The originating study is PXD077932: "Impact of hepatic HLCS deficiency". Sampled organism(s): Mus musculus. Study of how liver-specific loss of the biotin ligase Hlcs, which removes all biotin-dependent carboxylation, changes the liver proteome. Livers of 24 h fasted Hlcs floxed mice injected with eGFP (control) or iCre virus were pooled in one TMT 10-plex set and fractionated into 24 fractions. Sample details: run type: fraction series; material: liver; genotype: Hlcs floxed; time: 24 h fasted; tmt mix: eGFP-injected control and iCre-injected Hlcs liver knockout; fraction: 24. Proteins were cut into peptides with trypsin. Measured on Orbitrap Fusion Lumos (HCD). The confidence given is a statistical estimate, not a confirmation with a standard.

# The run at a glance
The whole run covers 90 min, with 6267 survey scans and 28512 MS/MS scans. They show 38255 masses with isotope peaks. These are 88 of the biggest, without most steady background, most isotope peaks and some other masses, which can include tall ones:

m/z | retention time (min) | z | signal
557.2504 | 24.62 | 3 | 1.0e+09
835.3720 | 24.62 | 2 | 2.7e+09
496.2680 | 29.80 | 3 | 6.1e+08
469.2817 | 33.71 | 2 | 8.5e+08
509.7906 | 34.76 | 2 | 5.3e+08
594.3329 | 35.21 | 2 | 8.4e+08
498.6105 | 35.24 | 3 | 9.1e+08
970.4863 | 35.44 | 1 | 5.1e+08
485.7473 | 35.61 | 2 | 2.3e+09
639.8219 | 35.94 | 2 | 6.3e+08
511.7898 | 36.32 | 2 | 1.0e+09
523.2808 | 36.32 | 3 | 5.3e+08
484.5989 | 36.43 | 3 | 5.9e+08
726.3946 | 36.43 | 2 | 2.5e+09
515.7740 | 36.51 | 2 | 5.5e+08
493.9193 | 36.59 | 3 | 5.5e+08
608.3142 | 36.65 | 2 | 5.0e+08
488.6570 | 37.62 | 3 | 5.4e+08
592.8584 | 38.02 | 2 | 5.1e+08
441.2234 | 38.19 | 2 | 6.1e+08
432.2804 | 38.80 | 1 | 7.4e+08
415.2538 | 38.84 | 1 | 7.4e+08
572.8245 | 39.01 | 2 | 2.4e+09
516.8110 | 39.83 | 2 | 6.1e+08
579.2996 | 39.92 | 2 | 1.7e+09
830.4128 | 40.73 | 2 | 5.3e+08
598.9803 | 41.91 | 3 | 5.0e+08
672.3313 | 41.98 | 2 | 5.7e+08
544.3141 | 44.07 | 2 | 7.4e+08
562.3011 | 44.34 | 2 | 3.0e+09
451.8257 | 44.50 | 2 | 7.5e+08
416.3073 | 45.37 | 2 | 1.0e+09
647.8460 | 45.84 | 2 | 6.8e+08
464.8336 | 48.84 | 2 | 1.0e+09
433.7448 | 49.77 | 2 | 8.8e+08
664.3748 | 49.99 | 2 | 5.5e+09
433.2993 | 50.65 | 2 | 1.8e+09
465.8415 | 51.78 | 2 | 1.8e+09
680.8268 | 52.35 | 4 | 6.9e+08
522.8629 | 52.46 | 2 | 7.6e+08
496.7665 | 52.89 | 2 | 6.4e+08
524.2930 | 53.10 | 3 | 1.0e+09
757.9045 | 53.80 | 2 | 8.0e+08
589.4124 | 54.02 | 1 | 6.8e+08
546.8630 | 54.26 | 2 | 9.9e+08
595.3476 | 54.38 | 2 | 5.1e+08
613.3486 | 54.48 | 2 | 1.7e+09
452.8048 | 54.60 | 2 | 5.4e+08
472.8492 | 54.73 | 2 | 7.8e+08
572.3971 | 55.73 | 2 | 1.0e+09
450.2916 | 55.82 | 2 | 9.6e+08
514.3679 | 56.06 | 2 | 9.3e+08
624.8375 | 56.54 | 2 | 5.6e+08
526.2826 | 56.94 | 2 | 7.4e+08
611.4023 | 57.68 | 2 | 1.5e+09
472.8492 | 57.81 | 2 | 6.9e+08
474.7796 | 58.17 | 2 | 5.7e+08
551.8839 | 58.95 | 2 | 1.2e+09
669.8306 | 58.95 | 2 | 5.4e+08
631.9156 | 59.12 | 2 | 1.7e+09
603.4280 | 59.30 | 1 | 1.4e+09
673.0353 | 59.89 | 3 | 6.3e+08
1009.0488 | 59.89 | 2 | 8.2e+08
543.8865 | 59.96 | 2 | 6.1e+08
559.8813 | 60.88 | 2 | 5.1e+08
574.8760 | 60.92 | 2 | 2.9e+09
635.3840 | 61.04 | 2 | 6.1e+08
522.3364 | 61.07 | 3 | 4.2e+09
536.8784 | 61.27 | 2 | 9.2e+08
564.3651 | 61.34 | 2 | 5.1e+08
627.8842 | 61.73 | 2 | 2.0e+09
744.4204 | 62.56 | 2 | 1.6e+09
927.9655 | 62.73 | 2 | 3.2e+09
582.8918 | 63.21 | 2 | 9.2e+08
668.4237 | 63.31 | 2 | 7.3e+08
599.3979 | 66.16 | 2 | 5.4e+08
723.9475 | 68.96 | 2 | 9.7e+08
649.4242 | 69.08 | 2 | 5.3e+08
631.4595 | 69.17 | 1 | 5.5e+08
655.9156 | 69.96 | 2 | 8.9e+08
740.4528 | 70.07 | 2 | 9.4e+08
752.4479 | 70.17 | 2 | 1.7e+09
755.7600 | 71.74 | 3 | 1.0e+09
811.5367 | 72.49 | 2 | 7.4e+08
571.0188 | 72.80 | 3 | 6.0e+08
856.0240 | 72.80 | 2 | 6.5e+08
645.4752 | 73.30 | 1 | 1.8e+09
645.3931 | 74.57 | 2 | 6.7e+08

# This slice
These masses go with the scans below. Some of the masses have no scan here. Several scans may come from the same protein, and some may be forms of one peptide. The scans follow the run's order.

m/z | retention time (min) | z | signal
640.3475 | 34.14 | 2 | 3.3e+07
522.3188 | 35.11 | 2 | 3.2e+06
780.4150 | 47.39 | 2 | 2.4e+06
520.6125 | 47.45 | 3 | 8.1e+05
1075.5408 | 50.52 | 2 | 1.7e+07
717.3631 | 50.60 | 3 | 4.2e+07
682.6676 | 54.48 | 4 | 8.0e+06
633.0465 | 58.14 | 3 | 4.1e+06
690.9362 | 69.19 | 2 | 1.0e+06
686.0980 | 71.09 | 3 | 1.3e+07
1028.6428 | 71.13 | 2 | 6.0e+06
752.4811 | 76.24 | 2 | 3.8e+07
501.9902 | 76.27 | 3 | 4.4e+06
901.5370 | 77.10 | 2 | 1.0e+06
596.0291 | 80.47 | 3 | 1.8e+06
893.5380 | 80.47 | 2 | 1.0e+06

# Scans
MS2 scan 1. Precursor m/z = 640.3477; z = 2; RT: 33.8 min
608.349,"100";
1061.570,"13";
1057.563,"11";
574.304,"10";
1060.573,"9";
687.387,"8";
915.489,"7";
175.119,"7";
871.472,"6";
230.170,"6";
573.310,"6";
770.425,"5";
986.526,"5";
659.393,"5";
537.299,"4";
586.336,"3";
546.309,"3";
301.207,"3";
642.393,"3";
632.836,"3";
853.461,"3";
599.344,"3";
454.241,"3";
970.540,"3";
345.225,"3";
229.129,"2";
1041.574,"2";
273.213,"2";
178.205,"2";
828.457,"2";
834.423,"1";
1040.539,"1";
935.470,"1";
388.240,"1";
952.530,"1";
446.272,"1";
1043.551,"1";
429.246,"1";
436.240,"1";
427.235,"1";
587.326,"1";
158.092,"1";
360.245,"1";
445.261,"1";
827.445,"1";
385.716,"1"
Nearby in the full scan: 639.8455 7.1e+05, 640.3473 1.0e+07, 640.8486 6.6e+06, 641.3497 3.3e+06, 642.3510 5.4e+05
Best match: [+229.1629]-ASGELM[+15.9949]TVAR (prob. 0.99)
Protein: Glutamate--cysteine ligase catalytic subunit (Gclc, P97494)
Peak assignments: y1-NH3 158.092; y1 175.119; y2-NH3 229.129; cleaved tag 230.170; a1 273.213; b1 301.207; y3 345.225; a2 360.245; b2 388.240; y4-NH3 429.246; b3 445.261; y4 446.272; a4 546.309; b4 574.304; precursor-CH4SO²⁺ 608.349; y6-CH4SO 642.393; a5 659.393; b5 687.387; b6-CH4SO 770.425; y8-CH4SO 828.457; b6 834.423; b7-CH4SO 871.472; y9-CH4SO 915.489; b7 935.470; b8-CH4SO 970.540; b9-CH4SO 1041.574

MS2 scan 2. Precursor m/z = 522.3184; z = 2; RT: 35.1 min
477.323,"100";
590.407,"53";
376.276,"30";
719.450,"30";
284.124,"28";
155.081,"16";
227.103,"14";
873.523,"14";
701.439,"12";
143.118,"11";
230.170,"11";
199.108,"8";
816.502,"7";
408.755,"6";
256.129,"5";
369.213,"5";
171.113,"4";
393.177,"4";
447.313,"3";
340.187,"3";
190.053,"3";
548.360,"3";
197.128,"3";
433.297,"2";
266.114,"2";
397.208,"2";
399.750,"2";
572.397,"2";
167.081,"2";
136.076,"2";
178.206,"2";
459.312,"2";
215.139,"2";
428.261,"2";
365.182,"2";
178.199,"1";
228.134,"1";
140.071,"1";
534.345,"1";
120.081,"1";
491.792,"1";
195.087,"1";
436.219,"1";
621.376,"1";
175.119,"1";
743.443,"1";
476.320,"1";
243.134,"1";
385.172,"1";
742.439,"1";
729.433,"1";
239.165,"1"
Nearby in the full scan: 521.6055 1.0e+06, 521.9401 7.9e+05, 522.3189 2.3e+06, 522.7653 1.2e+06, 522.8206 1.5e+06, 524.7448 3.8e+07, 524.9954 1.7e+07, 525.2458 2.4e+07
Best match: AVGPEITK[+229.1629] (prob. 0.99)
Protein: Serine/threonine-protein phosphatase 2A 65 kDa regulatory subunit A alpha isoform (Ppp2r1a, Q76MZ3)
Peak assignments: a2 143.118; int(GP) 155.081; b2 171.113; int(IT-H2O) 197.128; int(PE-CO) 199.108; int(IT) 215.139; int(PE) 227.103; b3 228.134; cleaved tag 230.170; int(EI) 243.134; int(GPE-H2O) 266.114; int(GPE) 284.124; int(PEI) 340.187; y1 376.276; int(GPEI) 397.208; y5-H2O²⁺ 399.750; y5²⁺ 408.755; y6-H2O²⁺ 428.261; b5-H2O 436.219; y2-H2O 459.312; y2 477.323; y3-H2O 572.397; y3 590.407; y4-H2O 701.439; y4 719.450; y5 816.502; y6 873.523

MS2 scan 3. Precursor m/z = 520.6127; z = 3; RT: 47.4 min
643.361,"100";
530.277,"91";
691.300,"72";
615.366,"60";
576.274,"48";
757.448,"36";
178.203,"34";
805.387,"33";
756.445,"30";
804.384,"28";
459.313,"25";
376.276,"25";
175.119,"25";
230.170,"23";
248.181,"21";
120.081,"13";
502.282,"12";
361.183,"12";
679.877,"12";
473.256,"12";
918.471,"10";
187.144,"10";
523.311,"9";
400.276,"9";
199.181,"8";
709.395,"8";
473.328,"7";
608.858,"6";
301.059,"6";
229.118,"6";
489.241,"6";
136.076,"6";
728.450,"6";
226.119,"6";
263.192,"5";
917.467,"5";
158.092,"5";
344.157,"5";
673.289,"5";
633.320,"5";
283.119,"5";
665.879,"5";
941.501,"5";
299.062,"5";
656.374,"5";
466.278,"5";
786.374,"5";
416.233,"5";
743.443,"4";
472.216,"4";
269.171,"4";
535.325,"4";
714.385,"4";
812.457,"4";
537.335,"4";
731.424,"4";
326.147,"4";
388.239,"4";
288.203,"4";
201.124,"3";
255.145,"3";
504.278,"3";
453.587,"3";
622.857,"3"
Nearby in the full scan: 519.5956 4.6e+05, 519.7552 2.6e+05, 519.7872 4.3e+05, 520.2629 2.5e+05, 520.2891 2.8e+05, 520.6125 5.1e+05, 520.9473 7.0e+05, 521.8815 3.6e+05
Best match: [+229.1629]-GEGGILIN[+0.9840]SQGER (prob. 0.99)
Protein: Succinate dehydrogenase [ubiquinone] flavoprotein subunit, mitochondrial (Sdha, Q8K2B3)
Peak assignments: y1-NH3 158.092; y1 175.119; int(IN[+0.9840]-CO) 201.124; int(IN[+0.9840]) 229.118; cleaved tag 230.170; y3-NH3 344.157; y3 361.183; a2 388.239; b2 416.233; y4-NH3 472.216; b3 473.256; y4 489.241; a4 502.282; b4 530.277; y5 576.274; a5 615.366; b5 643.361; y6-H2O 673.289; y6 691.300; a6 728.450; b6 756.445; y7-H2O 786.374; y7 804.384; y8 917.467

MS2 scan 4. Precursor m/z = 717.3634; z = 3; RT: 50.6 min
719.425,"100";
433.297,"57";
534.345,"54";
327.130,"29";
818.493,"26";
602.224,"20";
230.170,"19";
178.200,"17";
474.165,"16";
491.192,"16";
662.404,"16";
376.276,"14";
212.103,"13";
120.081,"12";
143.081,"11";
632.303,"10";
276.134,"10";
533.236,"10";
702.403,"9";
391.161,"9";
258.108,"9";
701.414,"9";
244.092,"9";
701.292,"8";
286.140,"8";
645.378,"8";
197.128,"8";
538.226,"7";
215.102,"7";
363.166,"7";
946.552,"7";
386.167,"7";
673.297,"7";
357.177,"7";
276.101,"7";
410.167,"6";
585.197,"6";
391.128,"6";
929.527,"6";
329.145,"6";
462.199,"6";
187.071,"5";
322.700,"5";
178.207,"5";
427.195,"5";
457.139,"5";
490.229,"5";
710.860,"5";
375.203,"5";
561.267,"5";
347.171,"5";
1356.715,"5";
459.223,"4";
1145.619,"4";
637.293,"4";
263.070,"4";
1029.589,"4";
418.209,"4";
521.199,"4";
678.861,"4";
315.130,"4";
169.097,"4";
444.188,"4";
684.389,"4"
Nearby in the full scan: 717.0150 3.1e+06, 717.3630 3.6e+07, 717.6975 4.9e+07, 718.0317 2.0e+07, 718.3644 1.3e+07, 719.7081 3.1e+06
Best match: AAVDAGFVPNDM[+15.9949]QVGQTGK[+229.1629] (prob. 0.95); else AAVDAGFVP[+15.9949]NDMQVGQTGK[+229.1629] (prob. 0.05)
The doubt is over which residue is modified.
Protein: Electron transfer flavoprotein subunit alpha, mitochondrial (Etfa, Q99LC5)
Peak assignments, assuming the first: imm. F 120.081; b2 143.081; int(DA) 187.071; int(VP) 197.128; int(PN) 212.103; int(VD) 215.102; cleaved tag 230.170; int(DAG) 244.092; int(DM[+15.9949]) 263.070; int(M[+15.9949]Q) 276.101; int(AGF) 276.134; int(AVD) 286.140; y4-H2O²⁺ 322.700; int(PND) 327.130; b4 357.177; int(AGFV) 375.203; y1 376.276; int(DM[+15.9949]Q) 391.128; int(DAGF) 391.161; y2 433.297; int(PNDM[+15.9949]) 474.165; y3 534.345; int(PNDM[+15.9949]Q) 602.224; b7 632.303; y4-NH3 645.378; y4 662.404; int(PNDM[+15.9949]QV) 701.292; y5-H2O 701.414; y5-NH3 702.403; y5 719.425; y6 818.493; y7-NH3 929.527; y7 946.552; y8-CH4SO 1029.589

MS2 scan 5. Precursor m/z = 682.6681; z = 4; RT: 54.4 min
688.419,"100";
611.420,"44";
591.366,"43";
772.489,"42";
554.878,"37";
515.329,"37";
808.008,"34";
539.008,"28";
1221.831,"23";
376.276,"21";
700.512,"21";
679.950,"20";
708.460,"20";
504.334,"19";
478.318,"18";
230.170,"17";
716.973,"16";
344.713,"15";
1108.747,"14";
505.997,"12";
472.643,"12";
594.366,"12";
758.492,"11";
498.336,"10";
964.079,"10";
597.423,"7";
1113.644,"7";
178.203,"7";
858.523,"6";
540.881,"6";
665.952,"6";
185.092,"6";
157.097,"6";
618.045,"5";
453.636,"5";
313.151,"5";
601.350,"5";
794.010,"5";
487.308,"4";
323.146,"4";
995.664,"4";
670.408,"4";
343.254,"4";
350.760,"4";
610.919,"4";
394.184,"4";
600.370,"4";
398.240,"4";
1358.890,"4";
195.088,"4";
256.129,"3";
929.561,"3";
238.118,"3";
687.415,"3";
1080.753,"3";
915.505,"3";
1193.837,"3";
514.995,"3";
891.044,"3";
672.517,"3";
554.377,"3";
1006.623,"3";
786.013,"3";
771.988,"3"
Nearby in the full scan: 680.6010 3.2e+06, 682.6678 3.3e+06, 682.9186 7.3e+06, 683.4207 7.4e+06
Best match: [+229.1629]-LK[+229.1629]PPTLIHGQAPSAGLPSQK[+229.1629] (prob. 0.99)
Protein: Ran-binding protein 3 (Ranbp3, Q9CT10)
Peak assignments: int(PS-CO) 157.097; int(PS) 185.092; int(HG) 195.088; cleaved tag 230.170; int(APS-H2O) 238.118; int(APS) 256.129; int(PSQ) 313.151; int(HGQ) 323.146; b1 343.254; y4²⁺ 344.713; b2²⁺ 350.760; y1 376.276; int(HGQA) 394.184; b8³⁺ 453.636; b9³⁺ 472.643; y2-NH3 487.308; b5²⁺ 498.336; y2 504.334; b10³⁺ 515.329; b11³⁺ 539.008; b6²⁺ 554.878; y3 591.366; b13³⁺ 600.370; b7²⁺ 611.420; y4-H2O 670.408; a2 672.517; b8²⁺ 679.950; y4 688.419; b2 700.512; b9²⁺ 708.460; b10²⁺ 772.489; b11²⁺ 808.008; y6 858.523; b13-H2O²⁺ 891.044; y7 929.561; b15²⁺ 964.079; b5 995.664; a6 1080.753; b6 1108.747; y9 1113.644; a7 1193.837; b7 1221.831; b8 1358.890

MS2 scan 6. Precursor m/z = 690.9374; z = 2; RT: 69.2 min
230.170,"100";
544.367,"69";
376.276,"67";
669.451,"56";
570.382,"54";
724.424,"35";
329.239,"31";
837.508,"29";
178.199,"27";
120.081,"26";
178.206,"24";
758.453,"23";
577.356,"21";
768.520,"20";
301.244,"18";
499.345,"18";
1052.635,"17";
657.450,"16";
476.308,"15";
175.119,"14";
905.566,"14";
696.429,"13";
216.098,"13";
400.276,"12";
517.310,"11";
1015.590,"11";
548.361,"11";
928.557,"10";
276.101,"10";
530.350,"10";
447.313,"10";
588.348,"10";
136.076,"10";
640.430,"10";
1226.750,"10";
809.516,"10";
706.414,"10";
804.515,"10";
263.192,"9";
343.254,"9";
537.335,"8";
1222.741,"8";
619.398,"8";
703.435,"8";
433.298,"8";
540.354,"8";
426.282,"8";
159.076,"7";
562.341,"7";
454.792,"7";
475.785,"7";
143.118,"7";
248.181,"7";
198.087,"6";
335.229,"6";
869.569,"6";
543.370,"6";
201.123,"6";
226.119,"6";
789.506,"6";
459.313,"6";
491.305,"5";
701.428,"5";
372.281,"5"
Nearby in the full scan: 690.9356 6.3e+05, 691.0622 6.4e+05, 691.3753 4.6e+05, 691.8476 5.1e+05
Best match: [+229.1629]-VFTFLPAK[+229.1629] (prob. 0.99)
Protein: F-box only protein 22 (Fbxo22, Q78JE5)
Peak assignments: imm. F 120.081; cleaved tag 230.170; a1 301.244; b1 329.239; y1 376.276; y2 447.313; b2 476.308; y3 544.367; b3 577.356; y4-NH3 640.430; y4 657.450; a4 696.429; b4-H2O 706.414; b4 724.424; y5 804.515; a5 809.516; b5 837.508; y6 905.566; y7 1052.635

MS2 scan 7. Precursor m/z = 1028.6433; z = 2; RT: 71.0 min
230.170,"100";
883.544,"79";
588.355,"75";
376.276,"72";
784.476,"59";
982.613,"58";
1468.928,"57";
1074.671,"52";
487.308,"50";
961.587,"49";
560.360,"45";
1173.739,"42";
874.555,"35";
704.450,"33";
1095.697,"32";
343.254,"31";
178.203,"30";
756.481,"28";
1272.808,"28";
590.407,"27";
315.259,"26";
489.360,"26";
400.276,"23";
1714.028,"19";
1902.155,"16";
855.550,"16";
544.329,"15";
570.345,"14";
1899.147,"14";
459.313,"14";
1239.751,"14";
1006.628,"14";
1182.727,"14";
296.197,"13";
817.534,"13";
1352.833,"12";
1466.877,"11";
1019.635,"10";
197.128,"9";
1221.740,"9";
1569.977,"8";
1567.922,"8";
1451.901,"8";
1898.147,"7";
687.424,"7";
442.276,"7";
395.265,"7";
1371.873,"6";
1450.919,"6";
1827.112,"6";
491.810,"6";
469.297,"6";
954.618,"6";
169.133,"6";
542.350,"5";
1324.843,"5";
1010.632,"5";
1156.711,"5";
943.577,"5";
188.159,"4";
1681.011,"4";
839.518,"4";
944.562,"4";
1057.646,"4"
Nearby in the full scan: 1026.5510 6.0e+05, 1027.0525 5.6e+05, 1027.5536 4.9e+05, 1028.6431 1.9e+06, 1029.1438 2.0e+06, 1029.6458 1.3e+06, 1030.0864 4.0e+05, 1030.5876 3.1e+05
Best match: [+229.1629]-IGSTPVVVLSGLNTIK[+229.1629] (prob. 0.99)
Protein: Cytochrome P450 1A2 (Cyp1a2, P00186) (or a close relative)
Peak assignments: int(PV-CO) 169.133; int(PV) 197.128; cleaved tag 230.170; int(PVV) 296.197; a1 315.259; b1 343.254; y1 376.276; int(PVVV) 395.265; b2 400.276; a3 459.313; b3-H2O 469.297; b3 487.308; y2 489.360; a4 560.360; b4-H2O 570.345; b4 588.355; y3 590.407; y4-NH3 687.424; y4 704.450; a6 756.481; b6 784.476; y5 817.534; a7 855.550; y6 874.555; b7 883.544; y7-H2O 943.577; y7-NH3 944.562; a8 954.618; y7 961.587; b8 982.613; precursor-H2O²⁺ 1019.635; y8-NH3 1057.646; y8 1074.671; b9 1095.697; y9-NH3 1156.711; y9 1173.739; b10 1182.727; b11-H2O 1221.740; b11 1239.751; y10 1272.808; a12 1324.843; b12 1352.833; y11 1371.873; y12-H2O 1450.919; y12-NH3 1451.901; b13 1466.877; y12 1468.928; b14 1567.922; y13 1569.977; b15 1681.011; y15 1714.028

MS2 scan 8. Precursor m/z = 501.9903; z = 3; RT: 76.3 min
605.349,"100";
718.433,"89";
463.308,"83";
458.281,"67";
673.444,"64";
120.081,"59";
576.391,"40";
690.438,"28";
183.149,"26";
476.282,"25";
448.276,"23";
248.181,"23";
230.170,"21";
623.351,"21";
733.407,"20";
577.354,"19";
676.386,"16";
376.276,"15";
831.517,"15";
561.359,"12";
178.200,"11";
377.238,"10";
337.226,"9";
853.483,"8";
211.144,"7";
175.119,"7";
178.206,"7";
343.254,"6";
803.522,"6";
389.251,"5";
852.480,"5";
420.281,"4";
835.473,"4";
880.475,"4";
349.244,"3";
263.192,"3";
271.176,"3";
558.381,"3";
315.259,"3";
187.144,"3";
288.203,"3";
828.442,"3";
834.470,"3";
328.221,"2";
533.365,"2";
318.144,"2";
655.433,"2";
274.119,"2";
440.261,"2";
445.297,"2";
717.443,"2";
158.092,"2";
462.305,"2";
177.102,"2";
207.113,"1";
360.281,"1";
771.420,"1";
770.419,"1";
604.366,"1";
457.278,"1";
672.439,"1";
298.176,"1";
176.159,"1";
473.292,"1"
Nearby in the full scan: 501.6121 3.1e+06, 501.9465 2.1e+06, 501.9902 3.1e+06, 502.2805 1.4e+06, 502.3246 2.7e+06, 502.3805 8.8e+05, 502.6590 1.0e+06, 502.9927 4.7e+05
Best match: [+229.1629]-LDFLIPLSK[+229.1629] (prob. 0.99)
Protein: Glutamate--cysteine ligase catalytic subunit (Gclc, P97494)
Peak assignments: imm. F 120.081; int(IP-CO) 183.149; int(IP) 211.144; cleaved tag 230.170; int(PLS) 298.176; a1 315.259; y4-H2O²⁺ 328.221; y4²⁺ 337.226; b1 343.254; y1 376.276; y2-H2O 445.297; b2 458.281; y2 463.308; y3-H2O 558.381; y3 576.391; a3 577.354; b3 605.349; y4-H2O 655.433; y4 673.444; a4 690.438; b4 718.433; a5 803.522; b5 831.517
Likely interfering peptide: [+229.1629]-FALDGFFSTIR [z=3] - y1 175.119; y2 288.203; y3 389.251; b2 448.276; y4 476.282; b3 561.359; y5 623.351; b4 676.386; b5 733.407; y6 770.419; b6 880.475

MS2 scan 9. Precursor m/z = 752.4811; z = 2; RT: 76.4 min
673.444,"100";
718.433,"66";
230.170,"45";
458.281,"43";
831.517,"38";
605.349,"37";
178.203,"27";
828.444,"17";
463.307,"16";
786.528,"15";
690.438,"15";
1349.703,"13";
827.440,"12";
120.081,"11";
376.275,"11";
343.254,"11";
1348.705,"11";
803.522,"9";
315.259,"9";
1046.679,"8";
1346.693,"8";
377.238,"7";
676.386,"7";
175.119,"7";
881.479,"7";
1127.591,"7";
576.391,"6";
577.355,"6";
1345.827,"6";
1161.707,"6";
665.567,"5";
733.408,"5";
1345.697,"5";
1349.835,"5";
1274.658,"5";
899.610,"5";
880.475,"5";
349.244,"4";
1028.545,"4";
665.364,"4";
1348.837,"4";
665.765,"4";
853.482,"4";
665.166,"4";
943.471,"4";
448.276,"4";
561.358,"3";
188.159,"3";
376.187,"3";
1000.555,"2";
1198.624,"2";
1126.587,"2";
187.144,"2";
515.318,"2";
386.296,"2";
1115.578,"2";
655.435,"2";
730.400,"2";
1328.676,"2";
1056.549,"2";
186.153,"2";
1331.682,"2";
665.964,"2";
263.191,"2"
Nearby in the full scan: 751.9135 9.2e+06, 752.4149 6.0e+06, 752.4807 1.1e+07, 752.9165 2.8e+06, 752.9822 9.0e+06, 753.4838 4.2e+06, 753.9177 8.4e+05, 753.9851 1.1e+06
The same neutral mass as scan 8, at another charge and at about the same time. Recurring here: that scan's b2, b3, b4, b5, y1, y2, y3 and y4.
Best match: [+229.1629]-LDFLIPLSK[+229.1629] (prob. 0.99)
Protein: Glutamate--cysteine ligase catalytic subunit (Gclc, P97494)
Peak assignments: imm. F 120.081; cleaved tag 230.170; a1 315.259; b1 343.254; int(DFL) 376.187; y1 376.275; b2 458.281; y2 463.307; y3 576.391; a3 577.355; b3 605.349; y4-H2O 655.435; y4 673.444; a4 690.438; b4 718.433; y5 786.528; a5 803.522; b5 831.517; y6 899.610; y7 1046.679; y8 1161.707
Likely interfering peptide: [+229.1629]-FALDGFFSTIR [z=2] - y1 175.119; b2 448.276; b3 561.358; b4 676.386; b5 733.408; y7 827.440; b6 880.475; y10 1126.587

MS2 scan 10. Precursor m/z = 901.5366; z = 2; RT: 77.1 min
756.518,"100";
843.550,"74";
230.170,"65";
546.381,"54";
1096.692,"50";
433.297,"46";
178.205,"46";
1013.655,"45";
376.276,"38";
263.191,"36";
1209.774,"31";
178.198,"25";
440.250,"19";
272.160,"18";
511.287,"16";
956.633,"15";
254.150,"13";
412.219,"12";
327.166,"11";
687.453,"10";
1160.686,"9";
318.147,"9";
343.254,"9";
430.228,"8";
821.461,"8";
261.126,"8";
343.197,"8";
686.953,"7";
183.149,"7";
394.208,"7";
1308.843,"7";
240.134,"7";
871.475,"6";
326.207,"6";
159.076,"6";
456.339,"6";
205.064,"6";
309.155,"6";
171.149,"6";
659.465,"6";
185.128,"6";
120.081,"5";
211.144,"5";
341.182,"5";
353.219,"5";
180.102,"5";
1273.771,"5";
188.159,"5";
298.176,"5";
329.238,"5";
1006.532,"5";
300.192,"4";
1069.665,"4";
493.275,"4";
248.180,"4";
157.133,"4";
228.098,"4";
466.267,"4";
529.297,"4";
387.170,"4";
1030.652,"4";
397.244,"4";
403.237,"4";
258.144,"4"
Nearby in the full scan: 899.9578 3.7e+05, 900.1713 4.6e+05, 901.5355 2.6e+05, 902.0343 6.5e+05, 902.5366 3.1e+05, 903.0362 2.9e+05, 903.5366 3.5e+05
Best match: SALASVIM[+15.9949]GLSPILGK[+229.1629] (prob. 0.99)
Protein: Serine/threonine-protein phosphatase 2A 65 kDa regulatory subunit A alpha isoform (Ppp2r1a, Q76MZ3)
Peak assignments: int(AL-CO) 157.133; b2 159.076; int(PI-CO) 183.149; int(AL) 185.128; int(M[+15.9949]G) 205.064; int(PI) 211.144; cleaved tag 230.170; int(ASV-H2O) 240.134; b3-H2O 254.150; int(ASV) 258.144; int(IM[+15.9949]) 261.126; b3 272.160; int(LSP) 298.176; int(SVI) 300.192; int(IM[+15.9949]G) 318.147; b4 343.197; y1 376.276; b5-H2O 412.219; b5 430.228; y2 433.297; b6-H2O 511.287; b6 529.297; y3 546.381; y4 659.465; y5 756.518; y6 843.550; y7 956.633; y8 1013.655; y9-CH4SO 1096.692; y9 1160.686; y10-CH4SO 1209.774; y10 1273.771; y11-CH4SO 1308.843

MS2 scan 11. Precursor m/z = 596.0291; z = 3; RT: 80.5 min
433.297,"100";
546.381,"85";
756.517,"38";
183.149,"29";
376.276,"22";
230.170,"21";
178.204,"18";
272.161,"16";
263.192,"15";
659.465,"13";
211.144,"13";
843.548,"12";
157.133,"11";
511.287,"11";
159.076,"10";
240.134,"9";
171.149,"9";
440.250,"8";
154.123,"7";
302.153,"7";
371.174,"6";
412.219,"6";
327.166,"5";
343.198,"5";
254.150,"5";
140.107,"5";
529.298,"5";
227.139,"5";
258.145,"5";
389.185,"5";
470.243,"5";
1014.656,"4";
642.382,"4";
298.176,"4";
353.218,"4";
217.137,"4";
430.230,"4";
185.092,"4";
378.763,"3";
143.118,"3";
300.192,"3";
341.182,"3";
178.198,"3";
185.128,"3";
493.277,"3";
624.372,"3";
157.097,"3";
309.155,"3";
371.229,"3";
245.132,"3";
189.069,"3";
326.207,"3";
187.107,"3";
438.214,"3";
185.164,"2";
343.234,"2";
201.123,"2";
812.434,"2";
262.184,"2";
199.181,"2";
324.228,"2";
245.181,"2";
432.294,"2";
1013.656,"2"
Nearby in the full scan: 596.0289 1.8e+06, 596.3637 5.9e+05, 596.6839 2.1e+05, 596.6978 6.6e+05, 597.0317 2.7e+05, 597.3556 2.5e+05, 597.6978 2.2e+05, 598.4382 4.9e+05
Against scan 10, this peptide measures about 15.99 Da lighter. Shared peaks include scan 10's b6, y1, y2, y3, y4, y5, y6 and y8.
Best match: SALASVIMGLSPILGK[+229.1629] (prob. 0.99)
Protein: Serine/threonine-protein phosphatase 2A 65 kDa regulatory subunit A alpha isoform (Ppp2r1a, Q76MZ3)
Peak assignments: int(SP-CO) 157.097; int(AL-CO) 157.133; b2 159.076; int(PI-CO) 183.149; int(SP) 185.092; int(AL) 185.128; int(SV) 187.107; int(MG) 189.069; int(LS) 201.123; int(PI) 211.144; int(IM-CO) 217.137; cleaved tag 230.170; int(ASV-H2O) 240.134; int(IM) 245.132; b3-H2O 254.150; int(ASV) 258.145; b3 272.161; int(LSP) 298.176; int(SVI) 300.192; int(IMG) 302.153; int(PIL) 324.228; b4 343.198; int(LASV) 371.229; y1 376.276; y5²⁺ 378.763; int(MGLS) 389.185; b5-H2O 412.219; b5 430.230; y2 433.297; b6-H2O 511.287; b6 529.298; y3 546.381; b7-H2O 624.372; b7 642.382; y4 659.465; y5 756.517; b9-H2O 812.434; y6 843.548; y8 1013.656

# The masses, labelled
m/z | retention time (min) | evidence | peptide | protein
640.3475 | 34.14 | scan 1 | [+229.1629]-ASGELM[+15.9949]TVAR | Gclc
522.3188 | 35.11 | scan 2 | AVGPEITK[+229.1629] | Ppp2r1a
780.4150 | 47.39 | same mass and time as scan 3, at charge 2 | [+229.1629]-GEGGILIN[+0.9840]SQGER | Sdha
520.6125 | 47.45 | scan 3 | [+229.1629]-GEGGILIN[+0.9840]SQGER | Sdha
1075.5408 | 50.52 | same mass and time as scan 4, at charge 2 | AAVDAGFVPNDM[+15.9949]QVGQTGK[+229.1629] (site uncertain) | Etfa
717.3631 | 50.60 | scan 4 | AAVDAGFVPNDM[+15.9949]QVGQTGK[+229.1629] (site uncertain) | Etfa
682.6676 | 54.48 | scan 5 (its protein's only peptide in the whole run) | [+229.1629]-LK[+229.1629]PPTLIHGQAPSAGLPSQK[+229.1629] | Ranbp3 (rests on one peptide)
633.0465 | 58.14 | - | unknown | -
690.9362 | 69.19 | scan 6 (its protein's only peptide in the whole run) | [+229.1629]-VFTFLPAK[+229.1629] | Fbxo22 (rests on one peptide)
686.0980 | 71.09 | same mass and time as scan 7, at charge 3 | [+229.1629]-IGSTPVVVLSGLNTIK[+229.1629] | Cyp1a2 (or a close relative)
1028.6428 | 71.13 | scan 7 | [+229.1629]-IGSTPVVVLSGLNTIK[+229.1629] | Cyp1a2 (or a close relative)
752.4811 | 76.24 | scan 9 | [+229.1629]-LDFLIPLSK[+229.1629] | Gclc
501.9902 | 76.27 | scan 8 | [+229.1629]-LDFLIPLSK[+229.1629] | Gclc
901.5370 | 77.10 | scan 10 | SALASVIM[+15.9949]GLSPILGK[+229.1629] | Ppp2r1a
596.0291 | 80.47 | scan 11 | SALASVIMGLSPILGK[+229.1629] | Ppp2r1a
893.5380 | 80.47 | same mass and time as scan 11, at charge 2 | SALASVIMGLSPILGK[+229.1629] | Ppp2r1a

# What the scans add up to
- Scans 1, 8 and 9: 2 peptides of Glutamate--cysteine ligase catalytic subunit (Gclc, P97494). These scans cover residues 457-465 and 566-575 of its 637 residues.
- Scans 2, 10 and 11: 2 peptides of Serine/threonine-protein phosphatase 2A 65 kDa regulatory subunit A alpha isoform (Ppp2r1a, Q76MZ3). These scans cover residues 273-280 and 343-358 of its 589 residues.